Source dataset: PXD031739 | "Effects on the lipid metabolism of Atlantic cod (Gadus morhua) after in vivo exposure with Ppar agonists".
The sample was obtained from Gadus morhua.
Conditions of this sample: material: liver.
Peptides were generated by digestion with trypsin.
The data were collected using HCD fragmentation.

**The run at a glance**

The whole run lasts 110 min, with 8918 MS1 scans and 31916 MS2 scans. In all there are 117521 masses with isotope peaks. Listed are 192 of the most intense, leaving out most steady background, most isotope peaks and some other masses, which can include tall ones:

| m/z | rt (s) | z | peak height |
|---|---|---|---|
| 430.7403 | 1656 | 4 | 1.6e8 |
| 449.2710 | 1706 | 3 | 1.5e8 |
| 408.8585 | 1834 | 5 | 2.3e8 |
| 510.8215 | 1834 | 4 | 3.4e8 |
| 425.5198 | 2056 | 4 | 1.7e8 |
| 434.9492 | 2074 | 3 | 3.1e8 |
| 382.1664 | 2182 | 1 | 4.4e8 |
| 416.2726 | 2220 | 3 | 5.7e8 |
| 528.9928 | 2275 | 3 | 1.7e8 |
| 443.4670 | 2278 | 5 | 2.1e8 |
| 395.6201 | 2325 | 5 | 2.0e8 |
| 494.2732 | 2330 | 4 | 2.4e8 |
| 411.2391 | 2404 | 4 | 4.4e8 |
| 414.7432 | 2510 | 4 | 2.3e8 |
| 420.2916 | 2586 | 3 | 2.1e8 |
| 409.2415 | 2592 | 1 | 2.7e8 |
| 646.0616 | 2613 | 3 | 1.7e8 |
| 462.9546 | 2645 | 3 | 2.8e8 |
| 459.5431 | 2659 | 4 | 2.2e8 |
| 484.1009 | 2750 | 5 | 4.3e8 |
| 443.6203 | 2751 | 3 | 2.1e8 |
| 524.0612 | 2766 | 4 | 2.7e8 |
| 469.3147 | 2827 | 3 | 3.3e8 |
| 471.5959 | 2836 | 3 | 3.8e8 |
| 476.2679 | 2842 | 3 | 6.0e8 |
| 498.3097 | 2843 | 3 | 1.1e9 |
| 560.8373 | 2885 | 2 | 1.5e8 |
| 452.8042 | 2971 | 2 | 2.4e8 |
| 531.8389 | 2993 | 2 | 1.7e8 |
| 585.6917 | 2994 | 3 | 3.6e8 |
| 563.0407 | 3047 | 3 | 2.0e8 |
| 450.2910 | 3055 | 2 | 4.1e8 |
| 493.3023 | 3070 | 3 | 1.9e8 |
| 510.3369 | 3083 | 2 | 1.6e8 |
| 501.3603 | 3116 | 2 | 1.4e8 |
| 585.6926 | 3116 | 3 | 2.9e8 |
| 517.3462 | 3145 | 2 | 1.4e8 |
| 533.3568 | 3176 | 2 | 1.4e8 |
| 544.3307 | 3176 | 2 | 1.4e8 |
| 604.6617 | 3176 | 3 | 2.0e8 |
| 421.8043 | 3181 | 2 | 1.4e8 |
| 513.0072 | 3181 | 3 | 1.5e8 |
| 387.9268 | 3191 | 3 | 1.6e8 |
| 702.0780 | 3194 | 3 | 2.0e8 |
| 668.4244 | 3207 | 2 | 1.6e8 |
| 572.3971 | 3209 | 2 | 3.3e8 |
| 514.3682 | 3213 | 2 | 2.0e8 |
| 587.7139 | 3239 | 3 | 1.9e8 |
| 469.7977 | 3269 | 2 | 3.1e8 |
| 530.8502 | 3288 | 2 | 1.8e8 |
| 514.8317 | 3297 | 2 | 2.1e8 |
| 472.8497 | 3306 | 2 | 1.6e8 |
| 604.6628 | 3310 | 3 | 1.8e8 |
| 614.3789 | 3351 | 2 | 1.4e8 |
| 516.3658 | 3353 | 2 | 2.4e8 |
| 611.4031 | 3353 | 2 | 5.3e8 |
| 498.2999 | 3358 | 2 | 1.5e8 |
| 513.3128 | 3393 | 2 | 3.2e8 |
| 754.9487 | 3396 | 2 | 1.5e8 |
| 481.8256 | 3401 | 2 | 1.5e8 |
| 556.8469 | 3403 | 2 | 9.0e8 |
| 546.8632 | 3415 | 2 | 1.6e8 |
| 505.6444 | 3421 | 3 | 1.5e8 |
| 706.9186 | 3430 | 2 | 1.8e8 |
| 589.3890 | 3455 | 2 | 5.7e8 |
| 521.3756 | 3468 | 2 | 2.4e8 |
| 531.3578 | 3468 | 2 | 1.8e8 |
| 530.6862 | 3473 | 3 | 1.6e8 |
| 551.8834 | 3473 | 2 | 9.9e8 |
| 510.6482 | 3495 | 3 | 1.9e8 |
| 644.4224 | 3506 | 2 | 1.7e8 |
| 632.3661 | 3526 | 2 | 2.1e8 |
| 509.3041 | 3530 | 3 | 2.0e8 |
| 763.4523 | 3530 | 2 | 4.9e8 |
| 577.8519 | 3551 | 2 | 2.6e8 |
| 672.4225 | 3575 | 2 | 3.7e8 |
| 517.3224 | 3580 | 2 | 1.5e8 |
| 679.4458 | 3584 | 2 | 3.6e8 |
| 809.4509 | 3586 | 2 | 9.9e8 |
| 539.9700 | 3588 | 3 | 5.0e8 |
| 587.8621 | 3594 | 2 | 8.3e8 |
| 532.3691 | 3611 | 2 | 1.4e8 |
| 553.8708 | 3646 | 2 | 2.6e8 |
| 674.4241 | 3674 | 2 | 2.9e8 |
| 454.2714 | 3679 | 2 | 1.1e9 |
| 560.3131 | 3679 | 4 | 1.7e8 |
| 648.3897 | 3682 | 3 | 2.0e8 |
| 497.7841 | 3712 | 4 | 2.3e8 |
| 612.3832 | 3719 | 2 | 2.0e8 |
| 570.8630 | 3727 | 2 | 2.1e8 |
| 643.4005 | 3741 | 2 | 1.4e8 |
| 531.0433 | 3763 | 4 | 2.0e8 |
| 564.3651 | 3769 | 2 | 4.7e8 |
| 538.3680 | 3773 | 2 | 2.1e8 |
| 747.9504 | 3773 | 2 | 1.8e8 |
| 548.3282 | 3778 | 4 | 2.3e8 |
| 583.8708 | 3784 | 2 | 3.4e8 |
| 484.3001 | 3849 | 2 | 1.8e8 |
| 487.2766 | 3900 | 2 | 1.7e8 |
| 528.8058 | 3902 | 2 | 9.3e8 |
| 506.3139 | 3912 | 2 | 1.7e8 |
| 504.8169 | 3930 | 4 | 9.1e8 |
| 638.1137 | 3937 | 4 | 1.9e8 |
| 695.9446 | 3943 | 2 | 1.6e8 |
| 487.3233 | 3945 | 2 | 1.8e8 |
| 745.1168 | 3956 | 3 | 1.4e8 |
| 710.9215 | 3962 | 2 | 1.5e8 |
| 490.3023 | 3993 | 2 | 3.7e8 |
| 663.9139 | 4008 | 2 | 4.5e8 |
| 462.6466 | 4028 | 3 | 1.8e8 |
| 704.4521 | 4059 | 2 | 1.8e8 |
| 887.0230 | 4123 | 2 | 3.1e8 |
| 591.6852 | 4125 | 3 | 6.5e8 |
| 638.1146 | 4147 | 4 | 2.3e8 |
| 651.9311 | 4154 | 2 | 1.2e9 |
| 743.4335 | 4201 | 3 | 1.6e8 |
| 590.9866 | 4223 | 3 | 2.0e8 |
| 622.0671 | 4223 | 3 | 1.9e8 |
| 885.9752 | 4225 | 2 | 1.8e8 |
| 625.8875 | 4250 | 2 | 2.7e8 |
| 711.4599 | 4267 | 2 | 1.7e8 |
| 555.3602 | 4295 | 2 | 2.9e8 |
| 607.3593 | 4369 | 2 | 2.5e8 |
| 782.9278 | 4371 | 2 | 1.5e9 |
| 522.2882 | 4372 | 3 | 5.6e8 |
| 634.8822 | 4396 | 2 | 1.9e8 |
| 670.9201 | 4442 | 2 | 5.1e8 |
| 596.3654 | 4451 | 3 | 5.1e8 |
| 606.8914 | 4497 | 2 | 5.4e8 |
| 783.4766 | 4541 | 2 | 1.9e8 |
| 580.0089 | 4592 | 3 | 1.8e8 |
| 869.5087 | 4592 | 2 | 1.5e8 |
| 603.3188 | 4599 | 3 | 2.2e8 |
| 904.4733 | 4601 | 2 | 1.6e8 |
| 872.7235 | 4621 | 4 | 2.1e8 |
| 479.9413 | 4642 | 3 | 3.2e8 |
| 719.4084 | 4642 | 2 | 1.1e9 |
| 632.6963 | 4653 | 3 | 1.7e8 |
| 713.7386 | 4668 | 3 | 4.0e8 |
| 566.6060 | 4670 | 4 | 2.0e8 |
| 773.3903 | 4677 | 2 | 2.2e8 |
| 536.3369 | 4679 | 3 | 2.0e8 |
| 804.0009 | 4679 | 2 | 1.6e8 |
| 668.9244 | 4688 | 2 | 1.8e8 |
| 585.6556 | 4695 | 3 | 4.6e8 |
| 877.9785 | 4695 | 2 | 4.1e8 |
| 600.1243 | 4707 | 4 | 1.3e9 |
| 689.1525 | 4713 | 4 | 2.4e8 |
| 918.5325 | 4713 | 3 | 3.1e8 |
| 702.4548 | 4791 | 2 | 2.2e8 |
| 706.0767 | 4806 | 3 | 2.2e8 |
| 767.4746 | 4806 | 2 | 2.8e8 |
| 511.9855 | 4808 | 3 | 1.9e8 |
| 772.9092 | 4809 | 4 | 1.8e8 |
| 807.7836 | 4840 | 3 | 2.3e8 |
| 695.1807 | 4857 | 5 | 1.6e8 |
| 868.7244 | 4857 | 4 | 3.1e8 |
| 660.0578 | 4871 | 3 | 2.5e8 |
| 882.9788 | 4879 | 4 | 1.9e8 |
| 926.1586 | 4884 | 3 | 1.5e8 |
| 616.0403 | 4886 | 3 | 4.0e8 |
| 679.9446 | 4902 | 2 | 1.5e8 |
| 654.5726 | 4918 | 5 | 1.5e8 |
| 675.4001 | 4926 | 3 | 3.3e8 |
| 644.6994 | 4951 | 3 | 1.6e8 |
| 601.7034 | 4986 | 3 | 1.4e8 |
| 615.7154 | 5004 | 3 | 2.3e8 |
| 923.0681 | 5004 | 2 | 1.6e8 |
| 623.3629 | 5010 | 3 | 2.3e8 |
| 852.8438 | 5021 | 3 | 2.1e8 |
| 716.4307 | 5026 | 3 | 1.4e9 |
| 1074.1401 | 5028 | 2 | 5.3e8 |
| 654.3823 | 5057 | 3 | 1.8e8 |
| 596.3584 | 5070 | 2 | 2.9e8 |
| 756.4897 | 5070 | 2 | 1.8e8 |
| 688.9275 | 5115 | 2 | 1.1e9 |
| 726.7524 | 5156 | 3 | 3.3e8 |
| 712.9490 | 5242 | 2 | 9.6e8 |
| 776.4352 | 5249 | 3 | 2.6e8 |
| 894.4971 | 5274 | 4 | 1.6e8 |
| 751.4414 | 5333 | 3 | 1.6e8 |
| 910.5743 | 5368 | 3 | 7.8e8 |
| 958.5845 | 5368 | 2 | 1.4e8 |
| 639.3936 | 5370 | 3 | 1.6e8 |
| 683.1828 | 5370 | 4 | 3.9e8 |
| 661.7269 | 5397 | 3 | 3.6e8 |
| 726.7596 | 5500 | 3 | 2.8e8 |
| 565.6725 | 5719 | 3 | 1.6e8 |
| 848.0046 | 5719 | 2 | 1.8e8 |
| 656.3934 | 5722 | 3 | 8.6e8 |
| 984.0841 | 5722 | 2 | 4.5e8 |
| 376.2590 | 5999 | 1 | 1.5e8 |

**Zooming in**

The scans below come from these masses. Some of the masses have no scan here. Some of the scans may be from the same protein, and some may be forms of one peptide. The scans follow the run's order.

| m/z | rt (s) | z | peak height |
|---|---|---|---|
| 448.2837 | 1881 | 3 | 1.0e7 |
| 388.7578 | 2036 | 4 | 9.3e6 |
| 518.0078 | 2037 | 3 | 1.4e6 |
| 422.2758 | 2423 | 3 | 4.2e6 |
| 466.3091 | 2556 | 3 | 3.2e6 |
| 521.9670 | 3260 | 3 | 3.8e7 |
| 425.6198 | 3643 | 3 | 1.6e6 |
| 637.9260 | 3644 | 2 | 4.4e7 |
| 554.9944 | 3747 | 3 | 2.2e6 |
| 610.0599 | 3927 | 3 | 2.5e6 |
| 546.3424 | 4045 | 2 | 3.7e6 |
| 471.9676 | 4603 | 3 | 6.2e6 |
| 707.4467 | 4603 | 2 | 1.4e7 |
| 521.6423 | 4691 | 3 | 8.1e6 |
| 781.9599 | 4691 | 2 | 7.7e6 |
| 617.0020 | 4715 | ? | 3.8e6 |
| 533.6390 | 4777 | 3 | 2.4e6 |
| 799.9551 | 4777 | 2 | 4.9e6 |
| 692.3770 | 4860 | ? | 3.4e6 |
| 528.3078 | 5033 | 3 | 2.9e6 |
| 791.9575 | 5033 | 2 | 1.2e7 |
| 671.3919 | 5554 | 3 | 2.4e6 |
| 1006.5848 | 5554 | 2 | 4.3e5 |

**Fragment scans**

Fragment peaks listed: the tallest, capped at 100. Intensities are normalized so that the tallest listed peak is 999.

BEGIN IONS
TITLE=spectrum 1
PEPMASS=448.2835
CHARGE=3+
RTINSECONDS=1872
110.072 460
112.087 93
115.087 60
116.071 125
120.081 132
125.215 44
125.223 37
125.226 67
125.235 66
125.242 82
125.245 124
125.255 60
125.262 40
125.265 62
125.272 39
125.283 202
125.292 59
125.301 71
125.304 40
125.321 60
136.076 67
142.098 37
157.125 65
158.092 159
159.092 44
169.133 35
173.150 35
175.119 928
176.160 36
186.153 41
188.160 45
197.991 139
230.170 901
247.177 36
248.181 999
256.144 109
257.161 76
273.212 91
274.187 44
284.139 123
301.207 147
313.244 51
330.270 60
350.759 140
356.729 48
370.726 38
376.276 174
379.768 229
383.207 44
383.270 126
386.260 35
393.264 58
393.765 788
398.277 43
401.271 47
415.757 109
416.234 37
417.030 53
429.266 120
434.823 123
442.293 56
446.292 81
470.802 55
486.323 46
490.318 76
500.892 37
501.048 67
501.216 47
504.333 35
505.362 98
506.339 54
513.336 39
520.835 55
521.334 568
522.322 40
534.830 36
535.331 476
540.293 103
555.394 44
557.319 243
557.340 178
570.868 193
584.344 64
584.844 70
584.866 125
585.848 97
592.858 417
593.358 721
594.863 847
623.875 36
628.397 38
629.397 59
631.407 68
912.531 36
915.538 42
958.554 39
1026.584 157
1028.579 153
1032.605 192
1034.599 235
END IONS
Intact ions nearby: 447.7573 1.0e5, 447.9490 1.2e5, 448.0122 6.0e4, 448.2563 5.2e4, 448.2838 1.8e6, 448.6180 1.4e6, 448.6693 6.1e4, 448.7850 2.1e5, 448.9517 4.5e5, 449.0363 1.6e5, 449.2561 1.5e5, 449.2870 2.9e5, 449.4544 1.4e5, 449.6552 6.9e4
Potential peptides:
#1 [+229.1629]-AQK[+229.1629]PWVR - 99%
Protein: Protein kinase C and casein kinase substrate in neurons protein 3 (pacsin3, A0A8C5AP74)
Assigned peaks:
175.119,y1
274.187,y2
557.319,y4
301.207,b1
429.266,b2
393.765,b3 2+
442.293,b4 2+
535.331,b5 2+
584.866,b6 2+
158.092,y1-NH3
257.161,y2-NH3
540.293,y4-NH3
273.212,a1
401.271,a2
383.207,internal-PWV
112.087,immonium R-NH3
159.092,immonium W
230.170,tag ion

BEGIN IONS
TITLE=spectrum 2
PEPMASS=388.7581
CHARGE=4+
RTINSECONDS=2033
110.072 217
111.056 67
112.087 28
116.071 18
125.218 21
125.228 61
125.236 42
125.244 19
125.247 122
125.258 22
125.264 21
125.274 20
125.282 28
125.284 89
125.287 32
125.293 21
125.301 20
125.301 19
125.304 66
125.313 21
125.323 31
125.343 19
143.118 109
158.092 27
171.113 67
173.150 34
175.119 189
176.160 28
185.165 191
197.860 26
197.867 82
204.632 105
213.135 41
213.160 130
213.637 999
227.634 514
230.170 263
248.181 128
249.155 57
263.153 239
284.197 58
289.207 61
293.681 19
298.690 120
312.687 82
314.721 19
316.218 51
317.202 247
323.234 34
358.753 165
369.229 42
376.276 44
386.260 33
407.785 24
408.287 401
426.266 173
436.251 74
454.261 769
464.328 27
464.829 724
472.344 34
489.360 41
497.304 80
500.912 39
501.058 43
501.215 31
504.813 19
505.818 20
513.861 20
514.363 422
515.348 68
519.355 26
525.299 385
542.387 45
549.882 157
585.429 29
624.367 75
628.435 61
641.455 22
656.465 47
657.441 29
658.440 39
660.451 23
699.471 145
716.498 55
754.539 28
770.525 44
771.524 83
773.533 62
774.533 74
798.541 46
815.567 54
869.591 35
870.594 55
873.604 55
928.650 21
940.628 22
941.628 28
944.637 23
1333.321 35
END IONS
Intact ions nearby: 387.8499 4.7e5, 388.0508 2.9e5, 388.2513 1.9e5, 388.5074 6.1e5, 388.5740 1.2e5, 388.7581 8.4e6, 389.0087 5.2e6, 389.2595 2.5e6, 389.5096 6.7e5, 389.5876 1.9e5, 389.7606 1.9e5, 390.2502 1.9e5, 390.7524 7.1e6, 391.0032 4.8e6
Potential peptides:
#1 [+229.1629]-SHAVLVALK[+229.1629]R - 99%
Protein: Proteasome subunit alpha type (psma1, A0A8C5A1U5)
Assigned peaks:
175.119,y1
323.234,y3 2+
716.498,y4
358.753,y4 2+
815.567,y5
408.287,y5 2+
928.650,y6
464.829,y6 2+
514.363,y7 2+
549.882,y8 2+
317.202,b1
454.261,b2
227.634,b2 2+
525.299,b3
263.153,b3 2+
624.367,b4
312.687,b4 2+
369.229,b5 2+
158.092,y1-NH3
515.348,y2-NH3
628.435,y3-NH3
314.721,y3-NH3 2+
699.471,y4-NH3
798.541,y5-NH3
436.251,b2-H2O
289.207,a1
426.266,a2
497.304,a3
143.118,internal-AV-CO
171.113,internal-AV
185.165,internal-VL-CO
213.160,internal-VL
284.197,internal-AVL
542.387,internal-ALK[+229.1629]
641.455,internal-VALK[+229.1629]
110.072,immonium H
112.087,immonium R-NH3
230.170,tag ion

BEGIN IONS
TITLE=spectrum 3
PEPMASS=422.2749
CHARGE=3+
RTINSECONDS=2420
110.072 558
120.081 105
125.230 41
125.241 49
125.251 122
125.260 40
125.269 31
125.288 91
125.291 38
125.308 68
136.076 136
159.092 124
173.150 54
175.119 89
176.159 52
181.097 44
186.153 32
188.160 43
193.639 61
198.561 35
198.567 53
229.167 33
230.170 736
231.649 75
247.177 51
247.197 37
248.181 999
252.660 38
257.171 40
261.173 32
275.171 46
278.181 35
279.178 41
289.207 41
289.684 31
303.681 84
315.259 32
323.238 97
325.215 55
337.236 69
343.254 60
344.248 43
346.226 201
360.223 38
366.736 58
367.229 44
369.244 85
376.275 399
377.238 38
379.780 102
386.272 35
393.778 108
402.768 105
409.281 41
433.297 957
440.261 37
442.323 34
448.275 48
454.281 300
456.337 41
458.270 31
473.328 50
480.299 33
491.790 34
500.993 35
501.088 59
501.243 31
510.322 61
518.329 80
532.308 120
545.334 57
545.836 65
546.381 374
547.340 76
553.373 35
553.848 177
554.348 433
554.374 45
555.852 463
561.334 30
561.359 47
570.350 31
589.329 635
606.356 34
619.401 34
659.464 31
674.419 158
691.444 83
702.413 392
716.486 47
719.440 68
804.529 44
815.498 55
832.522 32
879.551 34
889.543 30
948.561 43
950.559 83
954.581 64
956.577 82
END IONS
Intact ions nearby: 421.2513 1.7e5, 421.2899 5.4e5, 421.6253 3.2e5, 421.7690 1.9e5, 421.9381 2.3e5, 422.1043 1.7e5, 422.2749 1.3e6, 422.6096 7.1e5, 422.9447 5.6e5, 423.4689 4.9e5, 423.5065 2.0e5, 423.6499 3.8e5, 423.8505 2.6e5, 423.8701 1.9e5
Potential peptides:
#1 [+229.1629]-RYGLLGK[+229.1629] - 99%
Protein: 1,4-alpha-glucan branching enzyme (gbe1b, A0A8C5A9F9)
Assigned peaks:
376.275,y1
433.297,y2
546.381,y3
659.464,y4
716.486,y5
879.551,y6
386.272,b1
193.639,b1 2+
275.171,b2 2+
606.356,b3
303.681,b3 2+
719.440,b4
360.223,b4 2+
832.522,b5
889.543,b6
532.308,b2-NH3
589.329,b3-NH3
702.413,b4-NH3
815.498,b5-NH3
691.444,a4
804.529,a5
136.076,immonium Y
230.170,tag ion

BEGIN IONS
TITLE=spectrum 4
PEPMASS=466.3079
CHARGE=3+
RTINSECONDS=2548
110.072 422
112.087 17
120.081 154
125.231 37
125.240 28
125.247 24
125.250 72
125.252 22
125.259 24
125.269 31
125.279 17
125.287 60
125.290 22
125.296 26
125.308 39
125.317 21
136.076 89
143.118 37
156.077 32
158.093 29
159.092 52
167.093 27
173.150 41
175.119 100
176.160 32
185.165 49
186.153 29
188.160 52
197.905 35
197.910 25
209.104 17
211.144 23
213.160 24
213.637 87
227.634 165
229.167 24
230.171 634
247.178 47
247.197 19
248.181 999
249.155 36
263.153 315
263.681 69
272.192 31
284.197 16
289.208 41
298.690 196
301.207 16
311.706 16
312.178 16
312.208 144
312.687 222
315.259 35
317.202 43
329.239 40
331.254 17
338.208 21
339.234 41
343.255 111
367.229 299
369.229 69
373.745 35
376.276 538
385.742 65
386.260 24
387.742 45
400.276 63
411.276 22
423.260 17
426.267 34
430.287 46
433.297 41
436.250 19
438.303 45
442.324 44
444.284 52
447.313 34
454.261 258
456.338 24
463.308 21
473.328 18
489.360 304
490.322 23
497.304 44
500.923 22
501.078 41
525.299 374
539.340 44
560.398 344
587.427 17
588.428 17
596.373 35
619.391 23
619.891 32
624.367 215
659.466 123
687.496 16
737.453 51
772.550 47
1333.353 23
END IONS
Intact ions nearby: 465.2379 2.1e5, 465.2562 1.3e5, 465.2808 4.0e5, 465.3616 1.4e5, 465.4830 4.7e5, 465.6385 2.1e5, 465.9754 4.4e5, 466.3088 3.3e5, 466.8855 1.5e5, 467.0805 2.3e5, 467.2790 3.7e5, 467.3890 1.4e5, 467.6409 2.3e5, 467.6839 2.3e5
Potential peptides:
#1 [+229.1629]-SHAVLVALK[+229.1629] isolated at M+1 - 99%
Protein: Proteasome subunit alpha type (psma1, A0A8C5A1U5)
Assigned peaks:
376.276,y1
489.360,y2
560.398,y3
659.466,y4
772.550,y5
317.202,b1
454.261,b2
227.634,b2 2+
525.299,b3
263.153,b3 2+
624.367,b4
312.687,b4 2+
737.453,b5
369.229,b5 2+
272.192,y3-NH3 2+
436.250,b2-H2O
289.208,a1
426.267,a2
497.304,a3
596.373,a4
185.165,internal-VL-CO
209.104,internal-HA
213.160,internal-VL
284.197,internal-AVL
110.072,immonium H
230.171,tag ion

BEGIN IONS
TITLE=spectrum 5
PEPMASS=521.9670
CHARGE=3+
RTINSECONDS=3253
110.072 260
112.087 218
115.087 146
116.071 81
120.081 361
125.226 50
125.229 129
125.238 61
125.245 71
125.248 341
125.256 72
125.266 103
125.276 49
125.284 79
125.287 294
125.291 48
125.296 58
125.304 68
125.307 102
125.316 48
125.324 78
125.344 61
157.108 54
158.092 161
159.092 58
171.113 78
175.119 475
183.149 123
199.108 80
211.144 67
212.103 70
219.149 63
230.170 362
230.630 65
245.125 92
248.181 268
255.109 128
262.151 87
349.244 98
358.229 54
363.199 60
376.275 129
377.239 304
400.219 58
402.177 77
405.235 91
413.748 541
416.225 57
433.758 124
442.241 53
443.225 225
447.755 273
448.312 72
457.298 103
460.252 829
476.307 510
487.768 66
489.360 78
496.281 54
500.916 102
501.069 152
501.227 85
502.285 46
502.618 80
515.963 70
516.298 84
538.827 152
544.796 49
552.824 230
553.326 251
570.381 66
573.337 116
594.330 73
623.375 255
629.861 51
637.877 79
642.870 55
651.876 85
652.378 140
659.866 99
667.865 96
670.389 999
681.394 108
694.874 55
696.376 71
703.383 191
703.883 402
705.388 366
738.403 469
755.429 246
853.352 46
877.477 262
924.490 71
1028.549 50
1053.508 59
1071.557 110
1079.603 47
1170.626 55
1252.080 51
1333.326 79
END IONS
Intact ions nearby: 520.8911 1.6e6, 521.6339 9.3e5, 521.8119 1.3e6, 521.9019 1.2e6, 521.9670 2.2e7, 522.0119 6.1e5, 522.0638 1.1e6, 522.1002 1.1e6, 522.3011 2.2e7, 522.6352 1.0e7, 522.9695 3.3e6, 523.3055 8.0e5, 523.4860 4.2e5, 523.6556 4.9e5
Potential peptides:
#1 [+229.1629]-FVFDRPLPTSR - 99%
Protein: Proteasome subunit alpha type (psma1, A0A8C5A1U5)
Assigned peaks:
175.119,y1
262.151,y2
363.199,y3
460.252,y4
230.630,y4 2+
573.337,y5
670.389,y6
413.748,y7 2+
544.796,y9 2+
594.330,y10 2+
377.239,b1
476.307,b2
623.375,b3
738.403,b4
447.755,b5 2+
496.281,b6 2+
552.824,b7 2+
651.876,b9 2+
157.108,y1-H2O
158.092,y1-NH3
245.125,y2-NH3
442.241,y4-H2O
443.225,y4-NH3
652.378,y6-H2O
405.235,y7-NH3 2+
924.490,y8-NH3
1071.557,y9-NH3
1170.626,y10-NH3
877.477,b5-NH3
487.768,b6-NH3 2+
642.870,b9-H2O 2+
349.244,a1
448.312,a2
515.963,precursor-H2O 3+
171.113,internal-PT-CO
183.149,internal-PL-CO
199.108,internal-PT
211.144,internal-PL
112.087,immonium R-NH3
120.081,immonium F
230.170,tag ion
516.298,precursor-H2O 3+ M+1
553.326,b7 2+ M+1

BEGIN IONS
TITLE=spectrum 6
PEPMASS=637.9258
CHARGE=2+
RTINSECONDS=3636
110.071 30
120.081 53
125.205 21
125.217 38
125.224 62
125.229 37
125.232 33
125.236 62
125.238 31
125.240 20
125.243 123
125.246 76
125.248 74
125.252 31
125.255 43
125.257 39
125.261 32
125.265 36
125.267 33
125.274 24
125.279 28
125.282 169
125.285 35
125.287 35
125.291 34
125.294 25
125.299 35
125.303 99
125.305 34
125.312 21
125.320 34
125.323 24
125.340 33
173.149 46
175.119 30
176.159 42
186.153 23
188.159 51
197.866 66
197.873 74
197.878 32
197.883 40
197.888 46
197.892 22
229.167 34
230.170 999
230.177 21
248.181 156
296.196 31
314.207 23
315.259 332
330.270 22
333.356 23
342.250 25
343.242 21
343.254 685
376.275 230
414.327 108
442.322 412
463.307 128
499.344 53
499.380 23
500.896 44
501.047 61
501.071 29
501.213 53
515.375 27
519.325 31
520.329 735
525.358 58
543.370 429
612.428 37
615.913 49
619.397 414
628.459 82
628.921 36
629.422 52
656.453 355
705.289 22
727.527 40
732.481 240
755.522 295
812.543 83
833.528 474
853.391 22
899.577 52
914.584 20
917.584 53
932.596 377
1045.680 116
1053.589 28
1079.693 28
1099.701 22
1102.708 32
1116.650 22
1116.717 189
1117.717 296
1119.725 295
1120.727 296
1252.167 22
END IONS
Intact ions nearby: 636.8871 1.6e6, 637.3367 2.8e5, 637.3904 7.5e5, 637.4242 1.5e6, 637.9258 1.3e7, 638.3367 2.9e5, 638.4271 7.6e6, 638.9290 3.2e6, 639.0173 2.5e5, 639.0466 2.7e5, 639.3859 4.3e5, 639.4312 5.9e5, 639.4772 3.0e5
Potential peptides:
#1 [+229.1629]-LVTLVGSK[+229.1629] - 99%
Protein: Proteasome subunit alpha type (psma1, A0A8C5A1U5)
Assigned peaks:
376.275,y1
463.307,y2
520.329,y3
619.397,y4
732.481,y5
833.528,y6
932.596,y7
343.254,b1
442.322,b2
543.370,b3
656.453,b4
755.522,b5
812.543,b6
899.577,b7
914.584,y7-H2O
525.358,b3-H2O
315.259,a1
414.327,a2
515.375,a3
628.459,a4
727.527,a5
628.921,precursor-H2O 2+
296.196,internal-VTL-H2O
314.207,internal-VTL
230.170,tag ion
629.422,precursor-H2O 2+ M+1

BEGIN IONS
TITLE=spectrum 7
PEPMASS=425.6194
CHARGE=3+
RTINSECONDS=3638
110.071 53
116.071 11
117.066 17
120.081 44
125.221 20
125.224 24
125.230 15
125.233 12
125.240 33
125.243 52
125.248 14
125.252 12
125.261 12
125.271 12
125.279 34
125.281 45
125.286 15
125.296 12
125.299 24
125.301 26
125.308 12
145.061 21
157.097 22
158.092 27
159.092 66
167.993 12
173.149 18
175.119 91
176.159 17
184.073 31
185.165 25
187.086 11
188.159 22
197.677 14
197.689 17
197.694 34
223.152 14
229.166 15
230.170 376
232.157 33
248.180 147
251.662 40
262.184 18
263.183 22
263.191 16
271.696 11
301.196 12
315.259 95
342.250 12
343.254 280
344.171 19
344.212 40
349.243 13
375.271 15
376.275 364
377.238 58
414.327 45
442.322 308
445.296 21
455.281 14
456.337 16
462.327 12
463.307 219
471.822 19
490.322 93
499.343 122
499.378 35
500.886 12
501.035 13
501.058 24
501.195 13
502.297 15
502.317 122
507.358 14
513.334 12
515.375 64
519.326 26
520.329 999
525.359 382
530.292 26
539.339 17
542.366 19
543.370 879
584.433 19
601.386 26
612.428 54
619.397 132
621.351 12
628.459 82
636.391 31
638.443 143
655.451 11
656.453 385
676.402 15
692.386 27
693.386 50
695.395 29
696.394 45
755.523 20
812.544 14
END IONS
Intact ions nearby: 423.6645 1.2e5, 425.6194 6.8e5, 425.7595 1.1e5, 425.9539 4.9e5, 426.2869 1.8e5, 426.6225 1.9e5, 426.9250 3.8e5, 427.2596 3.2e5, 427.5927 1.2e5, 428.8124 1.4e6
Same neutral mass as scan 6, at another charge and at about the same time. The peaks in common include that scan's b3, b4, b5, b6, y1, y2, y3 and y4.
Potential peptides:
#1 [+229.1629]-LVTLVGSK[+229.1629] - 99%
Protein: Proteasome subunit alpha type (psma1, A0A8C5A1U5)
Assigned peaks:
376.275,y1
463.307,y2
232.157,y2 2+
520.329,y3
619.397,y4
343.254,b1
442.322,b2
543.370,b3
656.453,b4
755.523,b5
812.544,b6
445.296,y2-H2O
223.152,y2-H2O 2+
502.317,y3-H2O
251.662,y3-H2O 2+
601.386,y4-H2O
301.196,y4-H2O 2+
525.359,b3-H2O
638.443,b4-H2O
315.259,a1
414.327,a2
515.375,a3
628.459,a4
117.066,internal-GS-CO
145.061,internal-GS
157.097,internal-VG
230.170,tag ion

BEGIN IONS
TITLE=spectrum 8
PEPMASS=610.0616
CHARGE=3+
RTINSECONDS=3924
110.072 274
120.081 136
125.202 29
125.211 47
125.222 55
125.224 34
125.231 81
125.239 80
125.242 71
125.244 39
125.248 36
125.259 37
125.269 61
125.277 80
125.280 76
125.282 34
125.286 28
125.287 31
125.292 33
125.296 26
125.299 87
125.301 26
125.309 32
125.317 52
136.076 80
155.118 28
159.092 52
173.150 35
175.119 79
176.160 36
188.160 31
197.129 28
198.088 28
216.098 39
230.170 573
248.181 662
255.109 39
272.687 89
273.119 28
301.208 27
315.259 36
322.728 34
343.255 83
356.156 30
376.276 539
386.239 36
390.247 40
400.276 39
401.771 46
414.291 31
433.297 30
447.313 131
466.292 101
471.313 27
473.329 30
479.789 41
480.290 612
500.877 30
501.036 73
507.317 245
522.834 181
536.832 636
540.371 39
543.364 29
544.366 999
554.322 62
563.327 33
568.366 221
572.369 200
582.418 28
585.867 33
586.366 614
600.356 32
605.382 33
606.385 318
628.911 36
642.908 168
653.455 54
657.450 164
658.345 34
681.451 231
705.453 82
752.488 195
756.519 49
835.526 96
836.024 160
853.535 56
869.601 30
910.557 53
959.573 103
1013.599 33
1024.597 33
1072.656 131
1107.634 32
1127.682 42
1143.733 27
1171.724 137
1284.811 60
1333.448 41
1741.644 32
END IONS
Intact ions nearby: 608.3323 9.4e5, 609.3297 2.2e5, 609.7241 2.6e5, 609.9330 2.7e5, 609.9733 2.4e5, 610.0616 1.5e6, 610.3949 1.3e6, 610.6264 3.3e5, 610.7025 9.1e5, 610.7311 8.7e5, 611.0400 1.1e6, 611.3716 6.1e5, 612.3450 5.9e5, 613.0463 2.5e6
Potential peptides:
#1 [+229.1629]-GK[+229.1629]WELVIPAK[+229.1629] - 99%
Protein: 1,4-alpha-glucan branching enzyme (gbe1b, A0A8C5A9F9)
Assigned peaks:
376.276,y1
447.313,y2
544.366,y3
272.687,y3 2+
657.450,y4
756.519,y5
869.601,y6
322.728,b2 2+
959.573,b4
480.290,b4 2+
1072.656,b5
536.832,b5 2+
1171.724,b6
586.366,b6 2+
1284.811,b7
642.908,b7 2+
1143.733,a6
159.092,immonium W
230.170,tag ion

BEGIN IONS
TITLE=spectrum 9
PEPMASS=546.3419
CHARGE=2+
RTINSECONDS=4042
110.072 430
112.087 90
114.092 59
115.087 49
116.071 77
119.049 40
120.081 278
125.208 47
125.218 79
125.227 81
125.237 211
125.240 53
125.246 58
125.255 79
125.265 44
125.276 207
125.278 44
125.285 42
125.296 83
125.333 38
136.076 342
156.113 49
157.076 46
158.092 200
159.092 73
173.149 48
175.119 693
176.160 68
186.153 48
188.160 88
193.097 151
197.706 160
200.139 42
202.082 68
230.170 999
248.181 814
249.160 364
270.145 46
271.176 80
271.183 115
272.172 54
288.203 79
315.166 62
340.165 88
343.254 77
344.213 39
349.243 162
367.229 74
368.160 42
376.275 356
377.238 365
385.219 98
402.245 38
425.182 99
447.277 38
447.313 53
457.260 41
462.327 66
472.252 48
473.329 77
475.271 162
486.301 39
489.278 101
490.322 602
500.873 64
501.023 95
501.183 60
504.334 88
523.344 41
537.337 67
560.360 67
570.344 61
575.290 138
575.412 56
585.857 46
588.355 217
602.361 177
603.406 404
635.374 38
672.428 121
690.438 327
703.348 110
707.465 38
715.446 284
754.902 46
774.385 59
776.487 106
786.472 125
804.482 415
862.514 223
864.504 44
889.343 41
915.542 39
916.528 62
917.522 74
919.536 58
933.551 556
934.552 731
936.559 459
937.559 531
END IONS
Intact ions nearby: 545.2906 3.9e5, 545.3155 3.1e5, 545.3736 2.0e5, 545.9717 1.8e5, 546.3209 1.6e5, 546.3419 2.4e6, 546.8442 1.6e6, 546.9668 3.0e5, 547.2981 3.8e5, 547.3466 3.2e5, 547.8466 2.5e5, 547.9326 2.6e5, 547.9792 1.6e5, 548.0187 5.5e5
Potential peptides:
#1 [+229.1629]-FLLSNLR - 99%
Protein: 1,4-alpha-glucan branching enzyme (gbe1b, A0A8C5A9F9)
Assigned peaks:
175.119,y1
288.203,y2
402.245,y3
489.278,y4
602.361,y5
715.446,y6
377.238,b1
490.322,b2
603.406,b3
690.438,b4
804.482,b5
158.092,y1-NH3
271.176,y2-NH3
385.219,y3-NH3
472.252,y4-NH3
672.428,b4-H2O
786.472,b5-H2O
349.243,a1
462.327,a2
575.412,a3
776.487,a5
537.337,precursor-H2O 2+
315.166,internal-LSN
112.087,immonium R-NH3
120.081,immonium F
230.170,tag ion

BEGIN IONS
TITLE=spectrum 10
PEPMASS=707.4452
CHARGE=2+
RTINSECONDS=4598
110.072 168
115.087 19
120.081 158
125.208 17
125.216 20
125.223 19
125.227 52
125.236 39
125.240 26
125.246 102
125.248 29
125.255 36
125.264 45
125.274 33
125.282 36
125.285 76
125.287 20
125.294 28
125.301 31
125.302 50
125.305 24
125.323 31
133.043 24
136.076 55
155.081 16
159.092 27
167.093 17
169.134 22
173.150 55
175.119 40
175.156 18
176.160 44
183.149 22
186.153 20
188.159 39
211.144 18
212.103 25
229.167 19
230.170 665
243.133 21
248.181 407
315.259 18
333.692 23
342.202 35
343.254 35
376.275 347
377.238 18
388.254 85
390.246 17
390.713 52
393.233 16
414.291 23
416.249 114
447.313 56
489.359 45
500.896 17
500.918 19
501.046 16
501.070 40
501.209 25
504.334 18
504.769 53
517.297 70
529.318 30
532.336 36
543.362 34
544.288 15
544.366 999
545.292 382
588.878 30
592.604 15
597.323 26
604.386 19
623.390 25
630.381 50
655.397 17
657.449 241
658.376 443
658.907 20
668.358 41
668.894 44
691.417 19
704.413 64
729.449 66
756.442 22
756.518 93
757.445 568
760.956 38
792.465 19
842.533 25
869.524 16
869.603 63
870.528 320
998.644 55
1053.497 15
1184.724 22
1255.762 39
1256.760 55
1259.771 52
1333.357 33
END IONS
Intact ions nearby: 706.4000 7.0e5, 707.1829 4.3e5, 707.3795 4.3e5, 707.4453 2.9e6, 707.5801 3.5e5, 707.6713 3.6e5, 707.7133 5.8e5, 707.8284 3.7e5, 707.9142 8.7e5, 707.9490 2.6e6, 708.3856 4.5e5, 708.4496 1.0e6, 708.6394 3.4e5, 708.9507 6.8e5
Compared with scan 8, this peptide measures about 414.29 Da lighter. The peaks in common include that scan's y1, y2, y3, y4, y5 and y6. Moved by the same mass: scan 8's b4 to 545.292 (b2 here), b5 to 658.376 (b3 here), b6 to 757.445 (b4 here), b7 to 870.528 (b5 here).
Potential peptides:
#1 [+229.1629]-WELVIPAK[+229.1629] - 99%
Protein: 1,4-alpha-glucan branching enzyme (gbe1b, A0A8C5A9F9)
Assigned peaks:
376.275,y1
447.313,y2
544.366,y3
657.449,y4
756.518,y5
869.603,y6
998.644,y7
416.249,b1
545.292,b2
658.376,b3
757.445,b4
870.528,b5
388.254,a1
517.297,a2
630.381,a3
729.449,a4
842.533,a5
183.149,internal-IP-CO
211.144,internal-IP
243.133,internal-EL
342.202,internal-ELV
159.092,immonium W
230.170,tag ion

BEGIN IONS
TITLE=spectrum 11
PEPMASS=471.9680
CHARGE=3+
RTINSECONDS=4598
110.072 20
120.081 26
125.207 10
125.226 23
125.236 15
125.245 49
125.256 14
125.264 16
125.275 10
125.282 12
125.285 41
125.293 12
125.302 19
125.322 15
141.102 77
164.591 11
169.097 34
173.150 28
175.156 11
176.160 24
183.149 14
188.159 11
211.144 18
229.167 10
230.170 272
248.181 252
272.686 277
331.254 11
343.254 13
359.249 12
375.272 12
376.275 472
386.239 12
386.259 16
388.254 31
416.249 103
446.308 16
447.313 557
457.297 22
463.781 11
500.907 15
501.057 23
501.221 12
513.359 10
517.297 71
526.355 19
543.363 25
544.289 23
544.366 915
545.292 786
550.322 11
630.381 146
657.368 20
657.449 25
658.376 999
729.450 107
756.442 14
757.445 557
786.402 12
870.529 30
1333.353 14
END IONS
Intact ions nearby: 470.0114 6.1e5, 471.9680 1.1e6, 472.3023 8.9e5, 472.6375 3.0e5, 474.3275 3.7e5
Same neutral mass as scan 10, at another charge and at about the same time. Recurring here: scan 10's b2, b3, b4, b5, y1, y2, y3 and y4.
Potential peptides:
#1 [+229.1629]-WELVIPAK[+229.1629] - 99%
Protein: 1,4-alpha-glucan branching enzyme (gbe1b, A0A8C5A9F9)
Assigned peaks:
376.275,y1
447.313,y2
544.366,y3
272.686,y3 2+
657.449,y4
416.249,b1
545.292,b2
658.376,b3
757.445,b4
870.529,b5
359.249,y1-NH3
526.355,y3-H2O
388.254,a1
517.297,a2
630.381,a3
729.450,a4
141.102,internal-PA-CO
169.097,internal-PA
183.149,internal-IP-CO
211.144,internal-IP
230.170,tag ion

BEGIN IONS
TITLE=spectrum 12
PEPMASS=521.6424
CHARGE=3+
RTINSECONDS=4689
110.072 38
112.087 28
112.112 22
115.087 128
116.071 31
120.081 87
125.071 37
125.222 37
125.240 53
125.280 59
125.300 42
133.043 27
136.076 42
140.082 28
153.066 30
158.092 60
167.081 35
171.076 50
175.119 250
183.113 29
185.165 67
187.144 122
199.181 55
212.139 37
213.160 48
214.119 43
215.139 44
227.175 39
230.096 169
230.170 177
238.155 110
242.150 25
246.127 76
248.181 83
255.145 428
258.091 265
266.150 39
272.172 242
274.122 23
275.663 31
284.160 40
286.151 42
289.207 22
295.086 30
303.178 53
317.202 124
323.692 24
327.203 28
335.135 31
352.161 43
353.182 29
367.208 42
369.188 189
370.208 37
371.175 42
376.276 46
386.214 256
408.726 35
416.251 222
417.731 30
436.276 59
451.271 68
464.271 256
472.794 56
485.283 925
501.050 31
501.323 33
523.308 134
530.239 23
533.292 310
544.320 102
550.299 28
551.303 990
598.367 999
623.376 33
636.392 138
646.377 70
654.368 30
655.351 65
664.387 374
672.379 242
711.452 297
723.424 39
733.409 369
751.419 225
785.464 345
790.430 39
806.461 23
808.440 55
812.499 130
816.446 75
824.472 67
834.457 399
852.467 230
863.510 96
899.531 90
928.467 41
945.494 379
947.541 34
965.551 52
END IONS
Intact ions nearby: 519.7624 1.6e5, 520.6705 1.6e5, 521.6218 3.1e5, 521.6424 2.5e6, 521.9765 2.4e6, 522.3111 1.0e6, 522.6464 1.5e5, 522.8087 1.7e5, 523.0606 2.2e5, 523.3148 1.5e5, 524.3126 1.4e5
Potential peptides:
#1 [+229.1629]-SFSLSTLLVNPR - 99%
Protein: N-acyl-aromatic-L-amino acid amidohydrolase (LOC115540377, A0A8C5F5U7)
Assigned peaks:
175.119,y1
272.172,y2
386.214,y3
485.283,y4
598.367,y5
711.452,y6
812.499,y7
899.531,y8
317.202,b1
464.271,b2
551.303,b3
664.387,b4
751.419,b5
852.467,b6
965.551,b7
158.092,y1-NH3
255.145,y2-NH3
369.188,y3-NH3
533.292,b3-H2O
646.377,b4-H2O
733.409,b5-H2O
834.457,b6-H2O
947.541,b7-H2O
289.207,a1
436.276,a2
523.308,a3
636.392,a4
723.424,a5
824.472,a6
185.165,internal-LV-CO
187.144,internal-TL-CO
199.181,internal-LL-CO
213.160,internal-LV
214.119,internal-VN
215.139,internal-TL
227.175,internal-LL
327.203,internal-LVN
112.087,immonium R-NH3
120.081,immonium F
230.170,tag ion

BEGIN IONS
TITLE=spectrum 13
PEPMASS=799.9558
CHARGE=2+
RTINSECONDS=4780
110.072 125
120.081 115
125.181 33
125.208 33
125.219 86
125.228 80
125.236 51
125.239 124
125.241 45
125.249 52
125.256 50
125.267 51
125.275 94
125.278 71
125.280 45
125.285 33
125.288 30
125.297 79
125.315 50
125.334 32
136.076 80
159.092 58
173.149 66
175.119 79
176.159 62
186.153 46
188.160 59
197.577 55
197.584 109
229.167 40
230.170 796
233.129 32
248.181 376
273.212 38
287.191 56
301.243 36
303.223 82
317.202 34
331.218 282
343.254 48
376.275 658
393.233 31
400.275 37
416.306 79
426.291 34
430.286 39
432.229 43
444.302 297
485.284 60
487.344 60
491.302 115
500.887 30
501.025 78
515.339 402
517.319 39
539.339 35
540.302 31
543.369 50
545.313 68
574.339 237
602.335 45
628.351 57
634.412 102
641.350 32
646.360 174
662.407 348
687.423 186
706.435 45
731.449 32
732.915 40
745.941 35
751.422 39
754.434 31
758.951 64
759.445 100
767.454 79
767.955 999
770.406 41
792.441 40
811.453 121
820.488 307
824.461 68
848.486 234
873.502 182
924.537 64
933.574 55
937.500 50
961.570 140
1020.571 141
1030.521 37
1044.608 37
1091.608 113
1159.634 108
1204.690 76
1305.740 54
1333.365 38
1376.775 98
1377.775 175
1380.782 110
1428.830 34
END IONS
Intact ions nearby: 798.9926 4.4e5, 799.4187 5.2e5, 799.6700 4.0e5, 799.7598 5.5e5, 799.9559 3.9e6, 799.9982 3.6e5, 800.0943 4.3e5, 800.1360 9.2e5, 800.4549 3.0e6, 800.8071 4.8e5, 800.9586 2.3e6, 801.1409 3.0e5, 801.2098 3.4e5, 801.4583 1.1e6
Potential peptides:
#1 [+229.1629]-TLAFWLM[+15.9949]DK[+229.1629] - 99%
Protein: 1,4-alpha-glucan branching enzyme (gbe1b, A0A8C5A9F9)
Assigned peaks:
376.275,y1
491.302,y2
751.422,y4
937.500,y5
331.218,b1
444.302,b2
515.339,b3
662.407,b4
848.486,b5
961.570,b6
574.339,y3-CH4SO
687.423,y4-CH4SO
873.502,y5-CH4SO
1020.571,y6-CH4SO
1091.608,y7-CH4SO
1204.690,y8-CH4SO
426.291,b2-H2O
1044.608,b7-CH4SO
1159.634,b8-CH4SO
303.223,a1
416.306,a2
487.344,a3
634.412,a4
820.488,a5
933.574,a6
767.955,precursor-CH4SO 2+
120.081,immonium F
159.092,immonium W
230.170,tag ion

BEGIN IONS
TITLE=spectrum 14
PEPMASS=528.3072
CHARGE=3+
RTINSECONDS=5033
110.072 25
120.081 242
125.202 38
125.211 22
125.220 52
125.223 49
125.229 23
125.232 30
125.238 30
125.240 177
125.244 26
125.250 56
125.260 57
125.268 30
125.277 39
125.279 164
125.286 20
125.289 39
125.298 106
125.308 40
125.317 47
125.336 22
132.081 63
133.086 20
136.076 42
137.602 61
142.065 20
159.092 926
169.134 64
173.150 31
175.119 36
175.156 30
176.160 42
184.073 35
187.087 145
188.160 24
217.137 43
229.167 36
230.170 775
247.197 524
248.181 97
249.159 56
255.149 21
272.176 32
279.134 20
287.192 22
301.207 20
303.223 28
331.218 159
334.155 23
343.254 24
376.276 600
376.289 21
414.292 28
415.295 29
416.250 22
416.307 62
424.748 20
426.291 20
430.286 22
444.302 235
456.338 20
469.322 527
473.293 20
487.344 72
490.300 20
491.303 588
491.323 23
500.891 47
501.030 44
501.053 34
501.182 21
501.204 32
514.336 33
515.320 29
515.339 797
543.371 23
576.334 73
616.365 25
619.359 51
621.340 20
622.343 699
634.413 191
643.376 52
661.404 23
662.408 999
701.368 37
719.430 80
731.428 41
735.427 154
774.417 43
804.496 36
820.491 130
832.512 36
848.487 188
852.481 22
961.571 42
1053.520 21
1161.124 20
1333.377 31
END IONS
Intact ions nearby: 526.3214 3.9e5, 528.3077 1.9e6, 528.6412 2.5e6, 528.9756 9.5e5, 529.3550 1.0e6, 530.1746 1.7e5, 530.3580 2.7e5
Compared with scan 13, the neutral mass is about 16.00 Da lighter. The peaks in common include scan 13's b1, b2, b3, b4, b5, b6, y1 and y2. Shifted by that mass: scan 13's y4 to 735.427.
Potential peptides:
#1 [+229.1629]-TLAFWLMDK[+229.1629] - 99%
Protein: 1,4-alpha-glucan branching enzyme (gbe1b, A0A8C5A9F9)
Assigned peaks:
376.276,y1
491.303,y2
622.343,y3
735.427,y4
331.218,b1
444.302,b2
515.339,b3
662.408,b4
848.487,b5
961.571,b6
473.293,y2-H2O
426.291,b2-H2O
303.223,a1
416.307,a2
487.344,a3
634.413,a4
820.491,a5
334.155,internal-FW
120.081,immonium F
159.092,immonium W
230.170,tag ion

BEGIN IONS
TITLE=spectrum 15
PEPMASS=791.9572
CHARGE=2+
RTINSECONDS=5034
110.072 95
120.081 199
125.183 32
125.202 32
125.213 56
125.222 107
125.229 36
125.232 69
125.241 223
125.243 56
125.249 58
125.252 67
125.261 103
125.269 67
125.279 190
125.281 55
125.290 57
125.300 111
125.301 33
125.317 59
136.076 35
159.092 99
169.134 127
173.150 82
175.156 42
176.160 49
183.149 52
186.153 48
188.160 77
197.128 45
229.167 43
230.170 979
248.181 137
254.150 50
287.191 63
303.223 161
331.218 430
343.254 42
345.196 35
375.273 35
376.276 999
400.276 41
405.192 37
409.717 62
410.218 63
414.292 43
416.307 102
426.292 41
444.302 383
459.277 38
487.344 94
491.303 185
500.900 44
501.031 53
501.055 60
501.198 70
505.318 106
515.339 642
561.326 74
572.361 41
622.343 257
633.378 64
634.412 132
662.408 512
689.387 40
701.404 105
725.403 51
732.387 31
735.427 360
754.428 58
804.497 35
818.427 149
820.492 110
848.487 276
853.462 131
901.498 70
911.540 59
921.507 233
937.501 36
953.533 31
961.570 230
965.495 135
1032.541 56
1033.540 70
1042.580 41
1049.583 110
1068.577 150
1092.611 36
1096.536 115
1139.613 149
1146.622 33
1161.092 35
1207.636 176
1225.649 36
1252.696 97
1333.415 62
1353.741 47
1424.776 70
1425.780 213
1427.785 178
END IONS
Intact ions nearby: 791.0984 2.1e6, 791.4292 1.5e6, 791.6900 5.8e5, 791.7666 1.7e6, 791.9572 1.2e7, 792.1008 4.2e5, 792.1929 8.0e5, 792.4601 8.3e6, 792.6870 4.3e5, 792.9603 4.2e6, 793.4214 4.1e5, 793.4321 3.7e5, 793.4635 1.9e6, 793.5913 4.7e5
Same neutral mass as scan 14, at another charge and at about the same time. Shared peaks include scan 14's b3, b4, b5, b6, y1, y2, y3 and y4.
Potential peptides:
#1 [+229.1629]-TLAFWLMDK[+229.1629] - 99%
Protein: 1,4-alpha-glucan branching enzyme (gbe1b, A0A8C5A9F9)
Assigned peaks:
376.276,y1
491.303,y2
622.343,y3
735.427,y4
921.507,y5
1068.577,y6
1139.613,y7
1252.696,y8
331.218,b1
444.302,b2
515.339,b3
662.408,b4
848.487,b5
961.570,b6
1092.611,b7
1207.636,b8
426.292,b2-H2O
303.223,a1
416.307,a2
487.344,a3
634.412,a4
820.492,a5
405.192,internal-AFW
120.081,immonium F
159.092,immonium W
230.170,tag ion

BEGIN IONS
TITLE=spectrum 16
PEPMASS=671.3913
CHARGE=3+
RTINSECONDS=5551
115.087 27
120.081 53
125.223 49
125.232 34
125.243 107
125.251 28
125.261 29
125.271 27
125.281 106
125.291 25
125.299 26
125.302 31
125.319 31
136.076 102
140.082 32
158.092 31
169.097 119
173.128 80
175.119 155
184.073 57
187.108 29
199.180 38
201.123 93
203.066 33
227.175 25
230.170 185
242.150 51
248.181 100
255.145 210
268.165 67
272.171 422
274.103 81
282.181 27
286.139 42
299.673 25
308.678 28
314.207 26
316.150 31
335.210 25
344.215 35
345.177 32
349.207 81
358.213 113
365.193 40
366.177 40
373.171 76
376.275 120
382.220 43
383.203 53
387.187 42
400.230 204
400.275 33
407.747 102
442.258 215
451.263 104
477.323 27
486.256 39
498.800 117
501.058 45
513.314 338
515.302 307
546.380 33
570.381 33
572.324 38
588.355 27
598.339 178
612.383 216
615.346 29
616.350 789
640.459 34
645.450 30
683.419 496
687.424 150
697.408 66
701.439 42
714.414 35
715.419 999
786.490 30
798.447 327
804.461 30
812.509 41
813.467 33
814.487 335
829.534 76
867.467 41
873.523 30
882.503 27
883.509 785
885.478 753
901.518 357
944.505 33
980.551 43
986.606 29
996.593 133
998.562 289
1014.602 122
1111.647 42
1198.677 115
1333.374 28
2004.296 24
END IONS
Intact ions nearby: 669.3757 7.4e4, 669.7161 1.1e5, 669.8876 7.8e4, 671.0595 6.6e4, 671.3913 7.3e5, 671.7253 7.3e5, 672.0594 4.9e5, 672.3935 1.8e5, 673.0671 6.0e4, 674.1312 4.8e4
Potential peptides:
#1 [+229.1629]-GLDTVVSLLSDAVLQPR - 99%
Protein: Peptidase, mitochondrial processing subunit alpha (A0A8C5CPY5)
Assigned peaks:
175.119,y1
272.171,y2
400.230,y3
513.314,y4
612.383,y5
683.419,y6
798.447,y7
885.478,y8
998.562,y9
1111.647,y10
1198.677,y11
400.275,b2
515.302,b3
616.350,b4
715.419,b5
814.487,b6
901.518,b7
1014.602,b8
158.092,y1-NH3
255.145,y2-NH3
382.220,y3-H2O
383.203,y3-NH3
867.467,y8-H2O
980.551,y9-H2O
598.339,b4-H2O
697.408,b5-H2O
883.509,b7-H2O
996.593,b8-H2O
588.355,a4
687.424,a5
786.490,a6
873.523,a7
986.606,a8
169.097,internal-VS-H2O
173.128,internal-TV-CO
187.108,internal-VS
199.180,internal-LL-CO
201.123,internal-TV
203.066,internal-SD
227.175,internal-LL
242.150,internal-LQ
274.103,internal-SDA
286.139,internal-DAV
314.207,internal-SLL
316.150,internal-DTV
373.171,internal-SDAV
387.187,internal-LSDA
230.170,tag ion

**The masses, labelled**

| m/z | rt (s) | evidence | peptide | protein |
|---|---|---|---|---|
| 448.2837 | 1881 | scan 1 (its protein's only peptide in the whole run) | [+229.1629]-AQK[+229.1629]PWVR | pacsin3 (rests on one peptide) |
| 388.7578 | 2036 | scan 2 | [+229.1629]-SHAVLVALK[+229.1629]R | psma1 |
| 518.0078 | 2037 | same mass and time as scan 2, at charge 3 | [+229.1629]-SHAVLVALK[+229.1629]R | psma1 |
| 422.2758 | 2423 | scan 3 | [+229.1629]-RYGLLGK[+229.1629] | gbe1b |
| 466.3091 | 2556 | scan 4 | [+229.1629]-SHAVLVALK[+229.1629] isolated at M+1 | psma1 |
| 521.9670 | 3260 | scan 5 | [+229.1629]-FVFDRPLPTSR | psma1 |
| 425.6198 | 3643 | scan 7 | [+229.1629]-LVTLVGSK[+229.1629] | psma1 |
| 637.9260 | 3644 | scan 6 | [+229.1629]-LVTLVGSK[+229.1629] | psma1 |
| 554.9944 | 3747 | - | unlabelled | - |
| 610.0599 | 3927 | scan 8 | [+229.1629]-GK[+229.1629]WELVIPAK[+229.1629] | gbe1b |
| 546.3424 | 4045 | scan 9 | [+229.1629]-FLLSNLR | gbe1b |
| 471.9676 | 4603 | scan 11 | [+229.1629]-WELVIPAK[+229.1629] | gbe1b |
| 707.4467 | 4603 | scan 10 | [+229.1629]-WELVIPAK[+229.1629] | gbe1b |
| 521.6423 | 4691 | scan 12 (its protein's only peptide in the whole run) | [+229.1629]-SFSLSTLLVNPR | N-acyl-aromatic-L-amino acid amidohydrolase (A0A8C5F5U7) (rests on one peptide) |
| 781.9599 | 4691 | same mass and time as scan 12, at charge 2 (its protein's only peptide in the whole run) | [+229.1629]-SFSLSTLLVNPR | N-acyl-aromatic-L-amino acid amidohydrolase (A0A8C5F5U7) (rests on one peptide) |
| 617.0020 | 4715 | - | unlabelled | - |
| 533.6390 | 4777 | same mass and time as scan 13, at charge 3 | [+229.1629]-TLAFWLM[+15.9949]DK[+229.1629] | gbe1b |
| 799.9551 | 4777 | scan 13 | [+229.1629]-TLAFWLM[+15.9949]DK[+229.1629] | gbe1b |
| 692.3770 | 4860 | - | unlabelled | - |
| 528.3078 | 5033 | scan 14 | [+229.1629]-TLAFWLMDK[+229.1629] | gbe1b |
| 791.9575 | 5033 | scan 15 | [+229.1629]-TLAFWLMDK[+229.1629] | gbe1b |
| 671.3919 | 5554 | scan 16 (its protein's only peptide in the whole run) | [+229.1629]-GLDTVVSLLSDAVLQPR | Peptidase, mitochondrial processing subunit alpha (A0A8C5CPY5) (rests on one peptide) |
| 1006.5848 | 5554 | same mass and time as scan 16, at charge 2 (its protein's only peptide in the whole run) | [+229.1629]-GLDTVVSLLSDAVLQPR | Peptidase, mitochondrial processing subunit alpha (A0A8C5CPY5) (rests on one peptide) |

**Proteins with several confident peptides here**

- Scans 2, 4, 5, 6 and 7: 4 peptides of Proteasome subunit alpha type (psma1, A0A8C5A1U5). These scans cover residues 71-80 and 126-144 of its 293 residues.
- Scans 3, 8, 9, 10, 11, 13, 14 and 15: 5 peptides of 1,4-alpha-glucan branching enzyme (gbe1b, A0A8C5A9F9). These scans cover residues 33-39, 105-114, 322-328 and 474-482 of its 690 residues.